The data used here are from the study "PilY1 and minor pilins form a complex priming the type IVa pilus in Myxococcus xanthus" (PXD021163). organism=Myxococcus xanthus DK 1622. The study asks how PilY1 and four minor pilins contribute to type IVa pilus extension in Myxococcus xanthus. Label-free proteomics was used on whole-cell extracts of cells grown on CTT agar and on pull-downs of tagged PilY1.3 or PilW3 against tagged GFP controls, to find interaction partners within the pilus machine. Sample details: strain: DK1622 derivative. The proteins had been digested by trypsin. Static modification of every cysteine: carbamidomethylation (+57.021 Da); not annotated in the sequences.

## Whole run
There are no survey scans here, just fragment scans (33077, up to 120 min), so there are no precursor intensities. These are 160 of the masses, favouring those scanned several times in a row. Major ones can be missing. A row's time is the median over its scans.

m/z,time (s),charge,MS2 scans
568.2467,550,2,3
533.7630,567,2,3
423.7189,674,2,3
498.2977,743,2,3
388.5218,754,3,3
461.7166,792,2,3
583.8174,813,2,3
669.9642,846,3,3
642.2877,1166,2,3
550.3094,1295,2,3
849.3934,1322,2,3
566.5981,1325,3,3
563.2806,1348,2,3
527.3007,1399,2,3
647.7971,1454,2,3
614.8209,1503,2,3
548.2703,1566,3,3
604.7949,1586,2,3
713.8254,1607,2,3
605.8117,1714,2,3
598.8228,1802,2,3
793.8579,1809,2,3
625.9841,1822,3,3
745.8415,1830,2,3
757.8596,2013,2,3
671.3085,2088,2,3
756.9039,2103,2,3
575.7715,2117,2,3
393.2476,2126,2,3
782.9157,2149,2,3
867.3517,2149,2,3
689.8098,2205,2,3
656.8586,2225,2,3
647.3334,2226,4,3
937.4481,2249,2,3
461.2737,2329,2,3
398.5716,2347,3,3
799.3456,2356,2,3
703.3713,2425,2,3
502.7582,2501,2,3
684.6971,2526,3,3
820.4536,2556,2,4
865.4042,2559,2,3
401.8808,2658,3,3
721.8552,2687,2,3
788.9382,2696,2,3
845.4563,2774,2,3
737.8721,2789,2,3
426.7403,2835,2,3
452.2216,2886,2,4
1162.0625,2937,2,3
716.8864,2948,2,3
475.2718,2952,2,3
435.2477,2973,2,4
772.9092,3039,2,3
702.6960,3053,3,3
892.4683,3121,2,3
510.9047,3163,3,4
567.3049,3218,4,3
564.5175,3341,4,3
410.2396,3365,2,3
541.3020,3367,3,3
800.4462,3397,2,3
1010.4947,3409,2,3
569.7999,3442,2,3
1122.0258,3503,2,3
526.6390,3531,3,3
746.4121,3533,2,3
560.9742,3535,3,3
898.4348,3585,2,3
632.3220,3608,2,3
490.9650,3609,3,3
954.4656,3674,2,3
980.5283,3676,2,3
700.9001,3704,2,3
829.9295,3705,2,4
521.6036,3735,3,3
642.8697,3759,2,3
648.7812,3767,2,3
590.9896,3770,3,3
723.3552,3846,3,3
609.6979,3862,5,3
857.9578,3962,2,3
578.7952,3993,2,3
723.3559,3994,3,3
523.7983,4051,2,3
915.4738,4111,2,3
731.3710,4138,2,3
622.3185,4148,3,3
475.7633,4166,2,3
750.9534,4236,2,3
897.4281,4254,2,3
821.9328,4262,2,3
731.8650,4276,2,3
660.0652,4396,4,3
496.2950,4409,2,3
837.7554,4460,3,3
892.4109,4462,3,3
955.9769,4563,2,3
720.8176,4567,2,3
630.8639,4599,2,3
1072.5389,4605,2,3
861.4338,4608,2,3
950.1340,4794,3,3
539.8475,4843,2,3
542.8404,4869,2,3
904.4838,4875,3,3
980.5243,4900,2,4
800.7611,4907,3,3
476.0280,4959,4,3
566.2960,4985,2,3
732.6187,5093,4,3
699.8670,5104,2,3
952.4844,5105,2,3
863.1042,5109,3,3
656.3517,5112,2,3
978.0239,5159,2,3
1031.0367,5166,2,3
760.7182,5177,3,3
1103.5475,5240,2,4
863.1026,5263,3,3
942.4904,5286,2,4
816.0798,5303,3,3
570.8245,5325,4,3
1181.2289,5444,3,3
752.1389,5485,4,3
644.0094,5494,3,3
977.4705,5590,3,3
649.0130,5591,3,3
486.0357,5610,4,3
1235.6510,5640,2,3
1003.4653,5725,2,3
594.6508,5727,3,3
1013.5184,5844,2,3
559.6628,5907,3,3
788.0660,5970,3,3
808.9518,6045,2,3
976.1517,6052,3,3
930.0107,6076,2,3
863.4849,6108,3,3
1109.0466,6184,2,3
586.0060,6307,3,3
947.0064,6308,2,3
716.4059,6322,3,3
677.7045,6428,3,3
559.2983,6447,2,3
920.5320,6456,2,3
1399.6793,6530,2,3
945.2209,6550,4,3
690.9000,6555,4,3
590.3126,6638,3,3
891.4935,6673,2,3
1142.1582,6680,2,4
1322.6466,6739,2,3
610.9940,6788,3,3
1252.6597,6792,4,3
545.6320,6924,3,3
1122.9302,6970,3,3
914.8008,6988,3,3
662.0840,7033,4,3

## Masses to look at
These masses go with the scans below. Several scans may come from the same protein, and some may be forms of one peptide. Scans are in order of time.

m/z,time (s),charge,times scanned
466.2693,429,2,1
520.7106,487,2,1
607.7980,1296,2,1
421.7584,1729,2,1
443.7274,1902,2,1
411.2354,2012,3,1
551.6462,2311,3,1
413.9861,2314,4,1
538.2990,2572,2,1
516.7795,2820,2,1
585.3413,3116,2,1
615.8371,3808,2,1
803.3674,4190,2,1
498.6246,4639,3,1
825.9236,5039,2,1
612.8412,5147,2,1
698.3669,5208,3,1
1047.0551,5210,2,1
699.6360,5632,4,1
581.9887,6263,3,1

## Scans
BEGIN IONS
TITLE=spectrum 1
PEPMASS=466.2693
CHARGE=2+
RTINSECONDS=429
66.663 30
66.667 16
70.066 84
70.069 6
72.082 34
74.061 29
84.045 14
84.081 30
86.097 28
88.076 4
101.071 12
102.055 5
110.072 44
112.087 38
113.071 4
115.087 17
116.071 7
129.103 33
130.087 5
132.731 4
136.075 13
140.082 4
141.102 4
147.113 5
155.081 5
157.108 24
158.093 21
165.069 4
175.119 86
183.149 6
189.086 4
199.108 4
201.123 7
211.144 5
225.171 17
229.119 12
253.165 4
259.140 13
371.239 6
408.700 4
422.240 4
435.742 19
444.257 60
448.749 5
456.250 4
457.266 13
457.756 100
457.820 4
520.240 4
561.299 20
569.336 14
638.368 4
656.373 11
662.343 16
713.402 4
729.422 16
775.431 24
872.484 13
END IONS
Proposed sequence: RLTPTSTR
Est. probability: 0.99
From: ATP-dependent chaperone protein ClpB (clpB, Q1D2Z9)
Fragment matches:
- y1, 175.119
- y5, 561.299
- y6, 662.343
- y7, 775.431
- b3, 371.239
- b5, 569.336
- b6, 656.373
- y1-H2O, 157.108
- y1-NH3, 158.093
- y2-NH3, 259.140
- b2-NH3, 253.165
- b6-H2O, 638.368
- precursor-H2O++, 457.266
- precursor-NH3++, 457.756
- TS internal, 189.086
- TP internal, 199.108
- Imm-P, 70.066
- Imm-T, 74.061
- Imm-L/I, 86.097
- Imm-R-NH3, 112.087

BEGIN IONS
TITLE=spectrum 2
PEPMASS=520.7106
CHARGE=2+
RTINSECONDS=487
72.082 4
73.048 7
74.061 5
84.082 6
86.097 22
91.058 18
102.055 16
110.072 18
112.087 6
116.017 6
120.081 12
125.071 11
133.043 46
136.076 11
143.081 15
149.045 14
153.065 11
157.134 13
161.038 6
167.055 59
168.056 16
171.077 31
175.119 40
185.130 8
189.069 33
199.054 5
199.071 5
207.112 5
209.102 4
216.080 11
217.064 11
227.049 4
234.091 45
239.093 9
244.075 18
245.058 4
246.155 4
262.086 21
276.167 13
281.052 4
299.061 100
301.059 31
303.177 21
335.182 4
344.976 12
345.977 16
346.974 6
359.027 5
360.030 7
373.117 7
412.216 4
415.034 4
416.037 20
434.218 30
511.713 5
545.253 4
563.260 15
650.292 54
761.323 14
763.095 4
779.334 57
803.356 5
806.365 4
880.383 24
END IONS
Proposed sequence: CTESEMGAR
Est. probability: 0.99
From: ATP-dependent chaperone protein ClpB (clpB, Q1D2Z9)
Fragment matches:
- y1, 175.119
- y2, 246.155
- y3, 303.177
- y4, 434.218
- y5, 563.260
- y6, 650.292
- y7, 779.334
- y8, 880.383
- b2, 262.086
- y4-NH3++, 209.102
- y5-H2O, 545.253
- y7-H2O, 761.323
- b2-H2O, 244.075
- b3-H2O, 373.117
- a1, 133.043
- a2, 234.091
- Imm-T, 74.061
- Imm-E, 102.055
- Imm-R-NH3, 112.087

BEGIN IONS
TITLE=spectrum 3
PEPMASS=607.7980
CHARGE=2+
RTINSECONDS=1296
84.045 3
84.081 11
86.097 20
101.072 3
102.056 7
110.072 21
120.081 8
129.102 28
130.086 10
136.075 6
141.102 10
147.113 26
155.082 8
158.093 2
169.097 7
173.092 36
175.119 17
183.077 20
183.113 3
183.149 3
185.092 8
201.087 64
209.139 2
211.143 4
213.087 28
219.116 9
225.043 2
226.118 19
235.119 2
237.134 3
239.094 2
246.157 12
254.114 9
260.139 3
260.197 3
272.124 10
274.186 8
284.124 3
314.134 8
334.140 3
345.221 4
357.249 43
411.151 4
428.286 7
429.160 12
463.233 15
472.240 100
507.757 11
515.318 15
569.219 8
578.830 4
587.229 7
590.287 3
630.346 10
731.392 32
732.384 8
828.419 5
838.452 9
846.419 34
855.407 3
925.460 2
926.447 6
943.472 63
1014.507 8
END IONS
Proposed sequence: EAAPDTDSAPLK
Est. probability: 0.99
From: ATP-dependent chaperone protein ClpB (clpB, Q1D2Z9)
Fragment matches:
- y1, 147.113
- y2, 260.197
- y3, 357.249
- y4, 428.286
- y5, 515.318
- y6, 630.346
- y7, 731.392
- y8, 846.419
- y9, 943.472
- y9++, 472.240
- y10, 1014.507
- y10++, 507.757
- b2, 201.087
- b3, 272.124
- y1-H2O, 129.102
- y1-NH3, 130.086
- y9-H2O, 925.460
- y9-NH3, 926.447
- y9-H2O++, 463.233
- b2-H2O, 183.077
- b3-H2O, 254.114
- a1, 102.056
- a2, 173.092
- AP-CO internal, 141.102
- AP internal, 169.097
- PL-CO internal, 183.149
- PD-CO internal, 185.092
- PL internal, 211.143
- PD internal, 213.087
- APD internal, 284.124
- PDT internal, 314.134
- PDTD internal, 429.160
- PDTDSA internal, 587.229
- Imm-E-H2O, 84.045
- Imm-K-NH3, 84.081
- Imm-L/I, 86.097

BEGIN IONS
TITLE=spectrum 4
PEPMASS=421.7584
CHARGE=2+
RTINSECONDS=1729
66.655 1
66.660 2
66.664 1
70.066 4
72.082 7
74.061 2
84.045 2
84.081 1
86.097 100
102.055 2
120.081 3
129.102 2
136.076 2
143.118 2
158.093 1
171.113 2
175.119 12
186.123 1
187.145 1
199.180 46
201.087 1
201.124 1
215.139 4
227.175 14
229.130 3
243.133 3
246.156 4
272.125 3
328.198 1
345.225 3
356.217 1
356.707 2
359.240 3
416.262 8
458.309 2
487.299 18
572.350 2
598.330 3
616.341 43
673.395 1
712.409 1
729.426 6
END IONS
Proposed sequence: LLEAAVAR
Est. probability: 0.99
From: ATP-dependent chaperone protein ClpB (clpB, Q1D2Z9)
Fragment matches:
- y1, 175.119
- y2, 246.156
- y3, 345.225
- y4, 416.262
- y5, 487.299
- y6, 616.341
- y7, 729.426
- b2, 227.175
- b3, 356.217
- y1-NH3, 158.093
- y2-NH3, 229.130
- y3-NH3, 328.198
- y6-H2O, 598.330
- y7-NH3++, 356.707
- a2, 199.180
- AV-CO internal, 143.118
- AV internal, 171.113
- EA internal, 201.087
- LE-CO internal, 215.139
- LE internal, 243.133
- EAA internal, 272.125
- Imm-V, 72.082
- Imm-E-H2O, 84.045
- Imm-L/I, 86.097
- Imm-E, 102.055

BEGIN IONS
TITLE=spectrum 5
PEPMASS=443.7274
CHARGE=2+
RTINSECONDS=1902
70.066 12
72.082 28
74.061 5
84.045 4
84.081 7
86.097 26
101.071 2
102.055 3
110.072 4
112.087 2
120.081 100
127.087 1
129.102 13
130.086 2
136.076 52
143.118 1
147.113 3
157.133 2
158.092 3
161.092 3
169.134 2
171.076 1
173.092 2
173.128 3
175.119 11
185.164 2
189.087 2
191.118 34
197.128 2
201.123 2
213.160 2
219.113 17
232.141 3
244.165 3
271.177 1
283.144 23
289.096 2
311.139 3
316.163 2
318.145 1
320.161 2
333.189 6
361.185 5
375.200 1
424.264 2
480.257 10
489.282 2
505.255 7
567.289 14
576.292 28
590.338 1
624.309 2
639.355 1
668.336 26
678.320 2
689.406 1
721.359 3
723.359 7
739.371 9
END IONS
Proposed sequence: FATSFTGR
Est. probability: 0.90
From: ATP-dependent chaperone protein ClpB (clpB, Q1D2Z9)
Fragment matches:
- y1, 175.119
- y2, 232.141
- y3, 333.189
- y4, 480.257
- y5, 567.289
- y6, 668.336
- y7, 739.371
- b2, 219.113
- b3, 320.161
- y1-NH3, 158.092
- y3-NH3, 316.163
- y7-H2O, 721.359
- y7-H2O++, 361.185
- a2, 191.118
- TS-CO internal, 161.092
- TS-H2O internal, 171.076
- AT internal, 173.092
- TS internal, 189.087
- Imm-T, 74.061
- Imm-R-NH3, 112.087
- Imm-F, 120.081

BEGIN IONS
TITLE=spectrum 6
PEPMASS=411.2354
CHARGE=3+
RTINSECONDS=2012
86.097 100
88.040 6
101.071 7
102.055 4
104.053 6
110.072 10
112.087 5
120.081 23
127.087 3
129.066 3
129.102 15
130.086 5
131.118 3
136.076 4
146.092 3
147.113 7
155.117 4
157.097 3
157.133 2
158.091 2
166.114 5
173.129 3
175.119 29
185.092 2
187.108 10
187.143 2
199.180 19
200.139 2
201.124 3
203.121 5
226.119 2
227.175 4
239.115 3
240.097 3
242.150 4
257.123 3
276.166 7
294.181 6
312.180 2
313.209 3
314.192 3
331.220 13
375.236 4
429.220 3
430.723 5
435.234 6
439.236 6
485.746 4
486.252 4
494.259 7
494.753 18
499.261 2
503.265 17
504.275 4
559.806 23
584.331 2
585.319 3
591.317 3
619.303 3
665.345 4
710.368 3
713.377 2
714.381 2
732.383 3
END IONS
Proposed sequence: ILQQFGVDRR
Est. probability: 0.99
From: ATP-dependent chaperone protein ClpB (clpB, Q1D2Z9)
Fragment matches:
- y1, 175.119
- y2, 331.220
- y2++, 166.114
- y7++, 439.236
- y8++, 503.265
- y9++, 559.806
- b2, 227.175
- y1-NH3, 158.091
- y2-H2O, 313.209
- y2-NH3, 314.192
- y3-NH3, 429.220
- y5-H2O, 584.331
- y6-NH3, 732.383
- y7-NH3++, 430.723
- y8-H2O++, 494.259
- y8-NH3++, 494.753
- a2, 199.180
- GV-CO internal, 129.102
- GV internal, 157.097
- LQ internal, 242.150
- QQ internal, 257.123
- Imm-L/I, 86.097
- Imm-D, 88.040
- Imm-Q, 101.071
- Imm-R-NH3, 112.087
- Imm-F, 120.081

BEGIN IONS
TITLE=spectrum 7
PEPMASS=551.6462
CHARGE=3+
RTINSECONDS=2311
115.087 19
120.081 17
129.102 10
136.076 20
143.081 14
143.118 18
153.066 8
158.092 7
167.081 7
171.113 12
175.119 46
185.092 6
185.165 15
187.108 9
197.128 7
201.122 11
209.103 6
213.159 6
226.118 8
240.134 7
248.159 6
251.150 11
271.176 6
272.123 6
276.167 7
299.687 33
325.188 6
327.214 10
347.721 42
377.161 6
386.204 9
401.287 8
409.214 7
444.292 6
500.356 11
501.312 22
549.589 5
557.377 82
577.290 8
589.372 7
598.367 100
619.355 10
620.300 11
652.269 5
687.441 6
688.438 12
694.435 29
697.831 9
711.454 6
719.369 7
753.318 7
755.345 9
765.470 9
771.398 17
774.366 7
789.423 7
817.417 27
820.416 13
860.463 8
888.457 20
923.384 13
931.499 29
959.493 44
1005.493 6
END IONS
Proposed sequence: GLRPTYEAAHGVIIR
Est. probability: 0.99
From: ATP-dependent chaperone protein ClpB (clpB, Q1D2Z9)
Fragment matches:
- y1, 175.119
- y3, 401.287
- y4, 500.356
- y5, 557.377
- y6, 694.435
- y6++, 347.721
- y7, 765.470
- b2, 171.113
- b3, 327.214
- b7, 817.417
- b7++, 409.214
- b8, 888.457
- b9, 959.493
- b11++, 577.290
- y1-NH3, 158.092
- y2-NH3, 271.176
- a2, 143.118
- a7, 789.423
- a8, 860.463
- a9, 931.499
- AA-CO internal, 115.087
- AA internal, 143.081
- VI-CO internal, 185.165
- AH internal, 209.103
- VI internal, 213.159
- EAA internal, 272.123
- Imm-Y, 136.076

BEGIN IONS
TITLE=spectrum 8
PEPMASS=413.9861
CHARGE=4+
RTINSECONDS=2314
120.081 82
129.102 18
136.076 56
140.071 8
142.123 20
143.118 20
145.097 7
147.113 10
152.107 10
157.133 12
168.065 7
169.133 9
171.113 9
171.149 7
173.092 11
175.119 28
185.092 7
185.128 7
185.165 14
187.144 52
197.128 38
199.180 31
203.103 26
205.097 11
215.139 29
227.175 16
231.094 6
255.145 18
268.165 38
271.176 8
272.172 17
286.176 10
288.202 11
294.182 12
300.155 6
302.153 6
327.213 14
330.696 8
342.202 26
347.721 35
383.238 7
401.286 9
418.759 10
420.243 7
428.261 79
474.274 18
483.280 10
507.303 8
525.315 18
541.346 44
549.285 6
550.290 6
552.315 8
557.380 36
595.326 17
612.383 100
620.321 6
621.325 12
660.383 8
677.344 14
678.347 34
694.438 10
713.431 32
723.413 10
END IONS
Same neutral mass as scan 7, in a different charge state and at about the same time. The peaks in common include that scan's b2, b3, y1, y3, y5, y6 and y6++.
Proposed sequence: GLRPTYEAAHGVIIR
Est. probability: 0.99
From: ATP-dependent chaperone protein ClpB (clpB, Q1D2Z9)
Fragment matches:
- y1, 175.119
- y2, 288.202
- y3, 401.286
- y5, 557.380
- y6, 694.438
- y6++, 347.721
- y7++, 383.238
- y8++, 418.759
- y9++, 483.280
- b2, 171.113
- b3, 327.213
- b5, 525.315
- y2-NH3, 271.176
- y9-H2O++, 474.274
- b5-H2O, 507.303
- a2, 143.118
- Imm-Y, 136.076

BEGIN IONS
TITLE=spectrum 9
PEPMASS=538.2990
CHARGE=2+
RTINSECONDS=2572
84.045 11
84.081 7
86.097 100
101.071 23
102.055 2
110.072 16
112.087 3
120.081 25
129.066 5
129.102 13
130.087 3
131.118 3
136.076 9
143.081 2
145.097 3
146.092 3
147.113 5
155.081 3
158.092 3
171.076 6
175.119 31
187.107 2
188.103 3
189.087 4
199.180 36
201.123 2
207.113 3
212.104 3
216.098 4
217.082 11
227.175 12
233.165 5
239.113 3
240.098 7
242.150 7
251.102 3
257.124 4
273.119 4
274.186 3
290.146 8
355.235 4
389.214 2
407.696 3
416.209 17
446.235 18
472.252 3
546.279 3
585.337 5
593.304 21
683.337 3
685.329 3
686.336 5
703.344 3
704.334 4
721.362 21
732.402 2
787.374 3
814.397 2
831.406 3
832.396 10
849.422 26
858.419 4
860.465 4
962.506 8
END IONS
Proposed sequence: ILQQFGVDR
Est. probability: 0.99
From: ATP-dependent chaperone protein ClpB (clpB, Q1D2Z9)
Fragment matches:
- y1, 175.119
- y2, 290.146
- y3, 389.214
- y4, 446.235
- y5, 593.304
- y6, 721.362
- y7, 849.422
- y8, 962.506
- b2, 227.175
- b3, 355.235
- y1-NH3, 158.092
- y2-NH3, 273.119
- y6-NH3, 704.334
- y7-H2O, 831.406
- y7-NH3, 832.396
- y7-H2O++, 416.209
- a2, 199.180
- LQ internal, 242.150
- QQ internal, 257.124
- Imm-Q-NH3, 84.045
- Imm-L/I, 86.097
- Imm-Q, 101.071
- Imm-R-NH3, 112.087
- Imm-F, 120.081

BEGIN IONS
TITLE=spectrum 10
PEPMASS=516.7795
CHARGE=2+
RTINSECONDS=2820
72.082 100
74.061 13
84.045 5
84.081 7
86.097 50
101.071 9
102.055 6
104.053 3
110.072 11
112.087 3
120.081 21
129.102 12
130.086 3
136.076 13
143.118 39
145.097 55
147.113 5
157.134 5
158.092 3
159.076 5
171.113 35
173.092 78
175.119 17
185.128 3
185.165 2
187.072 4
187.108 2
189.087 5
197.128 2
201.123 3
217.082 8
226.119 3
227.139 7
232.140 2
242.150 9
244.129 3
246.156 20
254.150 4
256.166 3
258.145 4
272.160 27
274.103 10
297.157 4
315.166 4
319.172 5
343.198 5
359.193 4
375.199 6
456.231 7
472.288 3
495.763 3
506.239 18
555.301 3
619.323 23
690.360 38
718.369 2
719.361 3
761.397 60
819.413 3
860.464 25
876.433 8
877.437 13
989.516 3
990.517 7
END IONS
Proposed sequence: TAVAALMEAR
Est. probability: 0.99
From: ATP-dependent chaperone protein ClpB (clpB, Q1D2Z9)
Fragment matches:
- y1, 175.119
- y2, 246.156
- y3, 375.199
- y4, 506.239
- y5, 619.323
- y6, 690.360
- y7, 761.397
- y8, 860.464
- b2, 173.092
- b3, 272.160
- b4, 343.198
- y1-NH3, 158.092
- b3-H2O, 254.150
- a1, 74.061
- a2, 145.097
- AL-CO internal, 157.134
- AL internal, 185.128
- AVA internal, 242.150
- AAL internal, 256.166
- Imm-V, 72.082
- Imm-E-H2O, 84.045
- Imm-L/I, 86.097
- Imm-E, 102.055
- Imm-M, 104.053
- Imm-R-NH3, 112.087
Likely interfering peptide: VASEGIIGTYVHSGR [z=3] - b2 171.113, y2 232.140, b3 258.145, y3 319.172, y4 456.231, y5 555.301, y7 819.413, y8 876.433, y9 989.516

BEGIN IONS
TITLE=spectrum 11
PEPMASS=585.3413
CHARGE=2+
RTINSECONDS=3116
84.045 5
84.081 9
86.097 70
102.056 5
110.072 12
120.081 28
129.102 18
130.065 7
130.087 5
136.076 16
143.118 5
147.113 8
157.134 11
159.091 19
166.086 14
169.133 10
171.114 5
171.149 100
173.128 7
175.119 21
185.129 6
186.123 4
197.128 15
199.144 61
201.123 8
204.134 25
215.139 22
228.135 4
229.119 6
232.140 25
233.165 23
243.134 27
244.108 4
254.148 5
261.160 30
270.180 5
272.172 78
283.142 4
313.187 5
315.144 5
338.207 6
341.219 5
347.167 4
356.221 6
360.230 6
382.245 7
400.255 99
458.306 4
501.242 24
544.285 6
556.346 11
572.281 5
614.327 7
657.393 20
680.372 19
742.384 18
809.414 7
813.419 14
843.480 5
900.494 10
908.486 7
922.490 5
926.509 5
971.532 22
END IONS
Proposed sequence: VVAGWTGVPVGK
Est. probability: 0.90
From: ATP-dependent chaperone protein ClpB (clpB, Q1D2Z9)
Fragment matches:
- y1, 147.113
- y2, 204.134
- y4, 400.255
- y6, 556.346
- y7, 657.393
- y8, 843.480
- y9, 900.494
- y10, 971.532
- b2, 199.144
- b3, 270.180
- b6, 614.327
- y1-H2O, 129.102
- y1-NH3, 130.087
- y2-H2O, 186.123
- y4-H2O, 382.245
- a2, 171.149
- VAG internal, 228.135
- GVP internal, 254.148
- AGW internal, 315.144
- Imm-K-NH3, 84.081
- Imm-W, 159.091
Likely interfering peptide: ELLAGALPGDGR [z=2] - y1 175.119, y2 232.140, b2 243.134, y3 347.167, b3 356.221, y5 501.242, y8 742.384, y9 813.419, y10 926.509

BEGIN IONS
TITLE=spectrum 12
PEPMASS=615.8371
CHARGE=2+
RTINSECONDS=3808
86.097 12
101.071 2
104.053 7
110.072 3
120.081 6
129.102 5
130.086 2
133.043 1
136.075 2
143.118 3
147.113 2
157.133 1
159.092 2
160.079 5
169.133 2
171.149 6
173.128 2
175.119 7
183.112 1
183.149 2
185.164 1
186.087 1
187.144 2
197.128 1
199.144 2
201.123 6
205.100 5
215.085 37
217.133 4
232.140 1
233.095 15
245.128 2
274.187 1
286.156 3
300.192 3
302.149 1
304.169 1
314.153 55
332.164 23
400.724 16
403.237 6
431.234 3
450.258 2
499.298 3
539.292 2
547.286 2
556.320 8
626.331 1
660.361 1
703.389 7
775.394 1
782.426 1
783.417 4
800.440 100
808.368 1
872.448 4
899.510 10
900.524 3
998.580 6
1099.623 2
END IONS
Proposed sequence: MTVVPFGPVQR
Est. probability: 0.99
From: ATP-dependent chaperone protein ClpB (clpB, Q1D2Z9)
Fragment matches:
- y1, 175.119
- y4, 499.298
- y5, 556.320
- y6, 703.389
- y7, 800.440
- y7++, 400.724
- y8, 899.510
- y8++, 450.258
- y9, 998.580
- y10, 1099.623
- b2, 233.095
- b3, 332.164
- b4, 431.234
- y5-NH3, 539.292
- y7-NH3, 783.417
- b2-H2O, 215.085
- b3-H2O, 314.153
- a2, 205.100
- a3, 304.169
- a4, 403.237
- VP-CO internal, 169.133
- VV-CO internal, 171.149
- TV-CO internal, 173.128
- TV-H2O internal, 183.112
- VP internal, 197.128
- VV internal, 199.144
- TV internal, 201.123
- PF-CO internal, 217.133
- PF internal, 245.128
- TVV internal, 300.192
- PFG internal, 302.149
- PFGPVQ internal, 626.331
- Imm-Q, 101.071
- Imm-M, 104.053
- Imm-F, 120.081

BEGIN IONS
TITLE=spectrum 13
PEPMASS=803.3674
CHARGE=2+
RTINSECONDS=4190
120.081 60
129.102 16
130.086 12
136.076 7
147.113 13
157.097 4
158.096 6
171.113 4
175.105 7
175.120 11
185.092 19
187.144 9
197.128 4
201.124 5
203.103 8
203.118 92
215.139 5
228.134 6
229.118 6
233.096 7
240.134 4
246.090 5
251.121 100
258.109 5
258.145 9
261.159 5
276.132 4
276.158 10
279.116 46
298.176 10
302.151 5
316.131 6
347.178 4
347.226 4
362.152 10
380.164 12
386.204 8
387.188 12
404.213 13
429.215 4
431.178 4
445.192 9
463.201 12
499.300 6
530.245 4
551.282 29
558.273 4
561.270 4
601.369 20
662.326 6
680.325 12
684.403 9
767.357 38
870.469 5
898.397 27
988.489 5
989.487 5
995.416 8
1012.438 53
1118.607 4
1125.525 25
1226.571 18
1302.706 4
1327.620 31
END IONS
Proposed sequence: FMTTLNMSEFQEK
Est. probability: 0.99
From: ATP-dependent chaperone protein ClpB (clpB, Q1D2Z9)
Fragment matches:
- y1, 147.113
- y2, 276.158
- y3, 404.213
- y4, 551.282
- y5, 680.325
- y6, 767.357
- y7, 898.397
- y8, 1012.438
- y9, 1125.525
- y10, 1226.571
- y11, 1327.620
- b2, 279.116
- b3, 380.164
- y1-H2O, 129.102
- y1-NH3, 130.086
- y2-H2O, 258.145
- y3-H2O, 386.204
- y3-NH3, 387.188
- y8-NH3, 995.416
- b3-H2O, 362.152
- b4-H2O, 463.201
- a2, 251.121
- TT-H2O internal, 185.092
- TL-CO internal, 187.144
- TL-H2O internal, 197.128
- TT internal, 203.103
- TL internal, 215.139
- LN internal, 228.134
- MT internal, 233.096
- NM internal, 246.090
- QE internal, 258.109
- FQ internal, 276.132
- Imm-F, 120.081

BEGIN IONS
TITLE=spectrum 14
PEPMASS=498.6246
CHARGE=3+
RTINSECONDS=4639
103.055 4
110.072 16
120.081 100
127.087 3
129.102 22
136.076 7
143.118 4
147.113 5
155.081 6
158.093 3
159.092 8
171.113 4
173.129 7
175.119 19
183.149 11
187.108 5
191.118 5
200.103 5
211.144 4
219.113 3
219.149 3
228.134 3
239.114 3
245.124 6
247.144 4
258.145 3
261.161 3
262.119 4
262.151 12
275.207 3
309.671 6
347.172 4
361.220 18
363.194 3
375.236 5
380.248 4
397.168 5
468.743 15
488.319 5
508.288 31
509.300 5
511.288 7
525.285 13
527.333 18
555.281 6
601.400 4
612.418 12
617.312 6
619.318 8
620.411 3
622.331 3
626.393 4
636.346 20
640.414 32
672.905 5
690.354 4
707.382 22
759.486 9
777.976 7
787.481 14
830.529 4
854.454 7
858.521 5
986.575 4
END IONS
Proposed sequence: LRSGLLFAQFVSR
Est. probability: 0.99
From: ATP-dependent chaperone protein ClpB (clpB, Q1D2Z9)
Fragment matches:
- y1, 175.119
- y2, 262.151
- y3, 361.220
- y4, 508.288
- y5, 636.346
- y6, 707.382
- y7, 854.454
- b5, 527.333
- b6, 640.414
- b7, 787.481
- b8, 858.521
- b9, 986.575
- y1-NH3, 158.093
- y2-NH3, 245.124
- y5-NH3, 619.318
- y5-H2O++, 309.671
- y6-NH3, 690.354
- b2-NH3++, 127.087
- a6, 612.418
- a7, 759.486
- a8, 830.529
- GL-CO internal, 143.118
- GL internal, 171.113
- VS internal, 187.108
- FA-CO internal, 191.118
- AQ internal, 200.103
- FA internal, 219.113
- FV-CO internal, 219.149
- FV internal, 247.144
- SGL internal, 258.145
- LF internal, 261.161
- FAQ internal, 347.172
- Imm-F, 120.081

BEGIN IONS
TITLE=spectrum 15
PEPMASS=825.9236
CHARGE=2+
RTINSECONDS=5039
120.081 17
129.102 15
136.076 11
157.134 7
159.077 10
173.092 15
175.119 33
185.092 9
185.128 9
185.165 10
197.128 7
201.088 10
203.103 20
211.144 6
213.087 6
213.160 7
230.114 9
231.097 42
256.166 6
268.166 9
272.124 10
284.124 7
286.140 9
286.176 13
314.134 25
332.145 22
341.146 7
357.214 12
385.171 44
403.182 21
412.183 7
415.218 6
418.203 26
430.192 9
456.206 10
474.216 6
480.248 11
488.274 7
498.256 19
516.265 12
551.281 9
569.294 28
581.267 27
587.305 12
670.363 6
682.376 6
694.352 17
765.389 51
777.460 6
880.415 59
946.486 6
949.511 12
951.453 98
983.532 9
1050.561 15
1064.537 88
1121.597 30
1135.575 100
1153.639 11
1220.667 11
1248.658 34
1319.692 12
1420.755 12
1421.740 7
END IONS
Proposed sequence: TETALALADALYGGER
Est. probability: 0.99
From: ATP-dependent chaperone protein ClpB (clpB, Q1D2Z9)
Fragment matches:
- y1, 175.119
- y4, 418.203
- y5, 581.267
- y6, 694.352
- y7, 765.389
- y8, 880.415
- y9, 951.453
- y10, 1064.537
- y11, 1135.575
- y12, 1248.658
- y13, 1319.692
- y14, 1420.755
- b2, 231.097
- b3, 332.145
- b4, 403.182
- b5, 516.265
- b6, 587.305
- b2-H2O, 213.087
- b3-H2O, 314.134
- b4-H2O, 385.171
- b5-H2O, 498.256
- b6-H2O, 569.294
- b7-H2O, 682.376
- a2, 203.103
- a5, 488.274
- AL-CO internal, 157.134
- TA internal, 173.092
- AL internal, 185.128
- ALA internal, 256.166
- TAL-H2O internal, 268.166
- TAL internal, 286.176
- TALA internal, 357.214
- ETAL internal, 415.218
- Imm-Y, 136.076

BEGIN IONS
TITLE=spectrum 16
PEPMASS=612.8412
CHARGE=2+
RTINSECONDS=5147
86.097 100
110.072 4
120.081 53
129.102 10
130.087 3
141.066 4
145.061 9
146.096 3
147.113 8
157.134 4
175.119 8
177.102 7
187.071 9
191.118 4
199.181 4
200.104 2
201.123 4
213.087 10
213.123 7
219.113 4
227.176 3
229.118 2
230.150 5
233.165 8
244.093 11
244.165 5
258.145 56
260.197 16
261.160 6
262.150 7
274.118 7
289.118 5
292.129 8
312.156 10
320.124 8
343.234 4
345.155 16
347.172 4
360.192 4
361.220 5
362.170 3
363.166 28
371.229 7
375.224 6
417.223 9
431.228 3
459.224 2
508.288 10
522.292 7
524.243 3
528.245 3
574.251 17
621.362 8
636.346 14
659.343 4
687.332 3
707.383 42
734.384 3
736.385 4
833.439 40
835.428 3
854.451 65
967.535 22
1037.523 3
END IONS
Against scan 14, the neutral mass is about 269.18 Da lighter. The peaks in common include scan 14's y1, y2, y3, y4, y5, y6 and y7. Shifted by that mass: scan 14's b5 to 258.145 (b3 here), b6 to 371.229 (b4 here).
Proposed sequence: SGLLFAQFVSR
Est. probability: 0.99
From: ATP-dependent chaperone protein ClpB (clpB, Q1D2Z9)
Fragment matches:
- y1, 175.119
- y2, 262.150
- y3, 361.220
- y4, 508.288
- y5, 636.346
- y6, 707.383
- y7, 854.451
- y8, 967.535
- b2, 145.061
- b3, 258.145
- b4, 371.229
- a3, 230.150
- a4, 343.234
- FA-CO internal, 191.118
- LL-CO internal, 199.181
- AQ internal, 200.104
- FA internal, 219.113
- LL internal, 227.176
- LF-CO internal, 233.165
- LF internal, 261.160
- FAQ internal, 347.172
- Imm-L/I, 86.097
- Imm-F, 120.081

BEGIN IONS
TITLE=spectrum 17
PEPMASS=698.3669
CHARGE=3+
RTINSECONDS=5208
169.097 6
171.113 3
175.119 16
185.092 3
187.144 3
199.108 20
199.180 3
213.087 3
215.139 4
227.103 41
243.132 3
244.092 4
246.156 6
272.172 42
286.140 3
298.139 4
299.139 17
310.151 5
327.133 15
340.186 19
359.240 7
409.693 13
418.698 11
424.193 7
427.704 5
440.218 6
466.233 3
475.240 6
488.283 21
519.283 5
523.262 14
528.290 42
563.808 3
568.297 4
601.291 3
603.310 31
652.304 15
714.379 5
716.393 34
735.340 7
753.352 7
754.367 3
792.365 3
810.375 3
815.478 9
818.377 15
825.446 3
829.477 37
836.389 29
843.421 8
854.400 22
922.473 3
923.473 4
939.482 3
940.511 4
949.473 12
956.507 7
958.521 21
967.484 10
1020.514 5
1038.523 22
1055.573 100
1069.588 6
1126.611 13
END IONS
Proposed sequence: TAHNVETTLAPELLDELAR
Est. probability: 0.99
From: ATP-dependent chaperone protein ClpB (clpB, Q1D2Z9)
Fragment matches:
- y1, 175.119
- y2, 246.156
- y3, 359.240
- y4, 488.283
- y5, 603.310
- y6, 716.393
- y7, 829.477
- y8, 958.521
- y9, 1055.573
- y9++, 528.290
- y10, 1126.611
- y10++, 563.808
- b3, 310.151
- b4, 424.193
- b5, 523.262
- b6, 652.304
- b7, 753.352
- b8, 854.400
- b8++, 427.704
- b9, 967.484
- b10, 1038.523
- y8-H2O, 940.511
- y9-H2O++, 519.283
- b7-H2O, 735.340
- b8-H2O, 836.389
- b8-H2O++, 418.698
- b9-H2O, 949.473
- b9-H2O++, 475.240
- b10-H2O, 1020.514
- AP internal, 169.097
- TL-CO internal, 187.144
- PE-CO internal, 199.108
- TL internal, 215.139
- PE internal, 227.103
- EL internal, 243.132
- APE internal, 298.139
- PEL internal, 340.186
- PELLD internal, 568.297
Likely interfering peptide: YYLLELVDDPR [z=2] - y2 272.172, b2 327.133, b3 440.218, y5 601.291, y6 714.379, y7 843.421, y8 956.507, y9 1069.588

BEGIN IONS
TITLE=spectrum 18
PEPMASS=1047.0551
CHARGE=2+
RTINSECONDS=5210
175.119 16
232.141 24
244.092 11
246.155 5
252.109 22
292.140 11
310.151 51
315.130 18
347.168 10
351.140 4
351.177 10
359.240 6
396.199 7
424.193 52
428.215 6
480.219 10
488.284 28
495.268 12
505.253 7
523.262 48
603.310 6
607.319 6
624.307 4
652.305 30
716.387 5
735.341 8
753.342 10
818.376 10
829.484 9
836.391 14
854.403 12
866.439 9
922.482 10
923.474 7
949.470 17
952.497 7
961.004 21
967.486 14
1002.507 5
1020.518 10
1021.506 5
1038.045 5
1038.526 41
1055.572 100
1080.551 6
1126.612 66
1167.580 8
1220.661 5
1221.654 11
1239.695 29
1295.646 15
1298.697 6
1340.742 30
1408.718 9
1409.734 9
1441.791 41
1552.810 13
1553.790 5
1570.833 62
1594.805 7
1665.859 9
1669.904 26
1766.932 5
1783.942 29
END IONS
The same neutral mass as scan 17, at another charge and at about the same time. The peaks in common include scan 17's y1, y2, y3, y4, y5, y7, y9 and y10.
Proposed sequence: TAHNVETTLAPELLDELAR
Est. probability: 0.90
From: ATP-dependent chaperone protein ClpB (clpB, Q1D2Z9)
Fragment matches:
- y1, 175.119
- y2, 246.155
- y3, 359.240
- y4, 488.284
- y5, 603.310
- y7, 829.484
- y9, 1055.572
- y10, 1126.612
- y11, 1239.695
- y12, 1340.742
- y13, 1441.791
- y14, 1570.833
- y15, 1669.904
- y16, 1783.942
- y17++, 961.004
- b3, 310.151
- b4, 424.193
- b5, 523.262
- b6, 652.305
- b8, 854.403
- b9, 967.486
- b10, 1038.526
- y14-H2O, 1552.810
- y16-NH3, 1766.932
- y17-NH3++, 952.497
- b3-H2O, 292.140
- b5-H2O, 505.253
- b7-H2O, 735.341
- b8-H2O, 836.391
- b9-H2O, 949.470
- b10-H2O, 1020.518
- a4, 396.199
- a5, 495.268
- a6, 624.307
- precursor-H2O++, 1038.045
- HN internal, 252.109
- HNV internal, 351.177
- HNVE internal, 480.219

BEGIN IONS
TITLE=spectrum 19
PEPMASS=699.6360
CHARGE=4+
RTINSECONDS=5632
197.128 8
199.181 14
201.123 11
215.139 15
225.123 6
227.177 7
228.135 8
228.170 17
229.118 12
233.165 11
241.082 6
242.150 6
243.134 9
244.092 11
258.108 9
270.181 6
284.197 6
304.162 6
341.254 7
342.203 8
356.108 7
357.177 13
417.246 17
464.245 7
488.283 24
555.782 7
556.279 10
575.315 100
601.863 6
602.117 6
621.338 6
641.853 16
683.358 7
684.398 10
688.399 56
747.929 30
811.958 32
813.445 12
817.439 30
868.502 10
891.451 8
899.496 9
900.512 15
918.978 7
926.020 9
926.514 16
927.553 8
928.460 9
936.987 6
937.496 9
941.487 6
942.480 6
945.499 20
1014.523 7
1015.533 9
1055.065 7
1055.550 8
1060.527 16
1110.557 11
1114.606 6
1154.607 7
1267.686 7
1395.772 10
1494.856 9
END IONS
Proposed sequence: VKIELSTRPEELVQLDQEISALER
Est. probability: 0.99
From: ATP-dependent chaperone protein ClpB (clpB, Q1D2Z9)
Fragment matches:
- y2, 304.162
- y3, 417.246
- y4, 488.283
- y5, 575.315
- y6, 688.399
- y7, 817.439
- y8, 945.499
- y9, 1060.527
- y23+++, 899.496
- b2, 228.170
- b3, 341.254
- b8, 927.553
- b11++, 641.853
- b12, 1395.772
- b13, 1494.856
- b13++, 747.929
- b14++, 811.958
- b15++, 868.502
- b16++, 926.020
- y8-H2O++, 464.245
- LS internal, 201.123
- IE-CO internal, 215.139
- IE-H2O internal, 225.123
- VQ internal, 228.135
- LD internal, 229.118
- QL internal, 242.150
- IE internal, 243.134
- DQ internal, 244.092
- QE internal, 258.108
- ELV internal, 342.203
- QLD internal, 357.177
- b16++ isotope, 926.514

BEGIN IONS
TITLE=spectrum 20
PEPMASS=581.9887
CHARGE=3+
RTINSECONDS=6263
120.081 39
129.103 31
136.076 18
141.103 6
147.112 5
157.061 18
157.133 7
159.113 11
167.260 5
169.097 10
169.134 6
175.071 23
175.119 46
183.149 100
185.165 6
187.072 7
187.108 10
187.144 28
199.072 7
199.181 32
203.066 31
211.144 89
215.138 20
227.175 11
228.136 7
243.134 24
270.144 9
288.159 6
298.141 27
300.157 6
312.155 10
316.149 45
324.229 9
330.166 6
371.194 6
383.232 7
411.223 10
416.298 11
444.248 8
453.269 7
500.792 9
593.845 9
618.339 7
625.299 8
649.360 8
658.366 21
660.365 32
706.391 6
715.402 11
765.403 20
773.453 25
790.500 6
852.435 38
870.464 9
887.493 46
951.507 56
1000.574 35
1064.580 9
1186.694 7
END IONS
Proposed sequence: SDLLESVLNLEDKLR
Est. probability: 0.99
From: ATP-dependent chaperone protein ClpB (clpB, Q1D2Z9)
Fragment matches:
- y1, 175.119
- y3, 416.298
- y5, 660.365
- y6, 773.453
- y7, 887.493
- y7++, 444.248
- y8, 1000.574
- y8++, 500.792
- y10, 1186.694
- y10++, 593.845
- y11++, 658.366
- b2, 203.066
- b3, 316.149
- y7-NH3, 870.464
- y11-H2O++, 649.360
- y12-NH3++, 706.391
- b3-H2O, 298.141
- b4-H2O, 411.223
- a2, 175.071
- a3, 288.159
- LES-H2O internal, 312.155
- LES internal, 330.166

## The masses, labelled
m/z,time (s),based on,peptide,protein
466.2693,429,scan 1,RLTPTSTR,clpB
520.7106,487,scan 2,CTESEMGAR,clpB
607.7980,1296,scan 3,EAAPDTDSAPLK,clpB
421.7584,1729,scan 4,LLEAAVAR,clpB
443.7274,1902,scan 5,FATSFTGR,clpB
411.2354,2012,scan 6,ILQQFGVDRR,clpB
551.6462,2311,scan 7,GLRPTYEAAHGVIIR,clpB
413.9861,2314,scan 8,GLRPTYEAAHGVIIR,clpB
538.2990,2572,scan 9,ILQQFGVDR,clpB
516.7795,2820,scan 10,TAVAALMEAR,clpB
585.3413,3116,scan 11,VVAGWTGVPVGK,clpB
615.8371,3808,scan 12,MTVVPFGPVQR,clpB
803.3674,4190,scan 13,FMTTLNMSEFQEK,clpB
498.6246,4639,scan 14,LRSGLLFAQFVSR,clpB
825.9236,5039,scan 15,TETALALADALYGGER,clpB
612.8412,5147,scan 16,SGLLFAQFVSR,clpB
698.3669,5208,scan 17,TAHNVETTLAPELLDELAR,clpB
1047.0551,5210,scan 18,TAHNVETTLAPELLDELAR,clpB
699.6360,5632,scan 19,VKIELSTRPEELVQLDQEISALER,clpB
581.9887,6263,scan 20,SDLLESVLNLEDKLR,clpB

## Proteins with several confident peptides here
- Scans 1, 2, 3, 4, 5, 6, 7, 8, 9, 10, 11, 12, 13, 14, 15, 16, 17, 18, 19 and 20: 18 peptides of ATP-dependent chaperone protein ClpB (clpB, Q1D2Z9). These scans cover residues 15-30, 59-68, 115-127, 193-200, 381-395, 430-453, 501-510, 515-526, 558-569, 572-586, 631-659, 779-789, 809-827 and 829-837 of its 885 residues.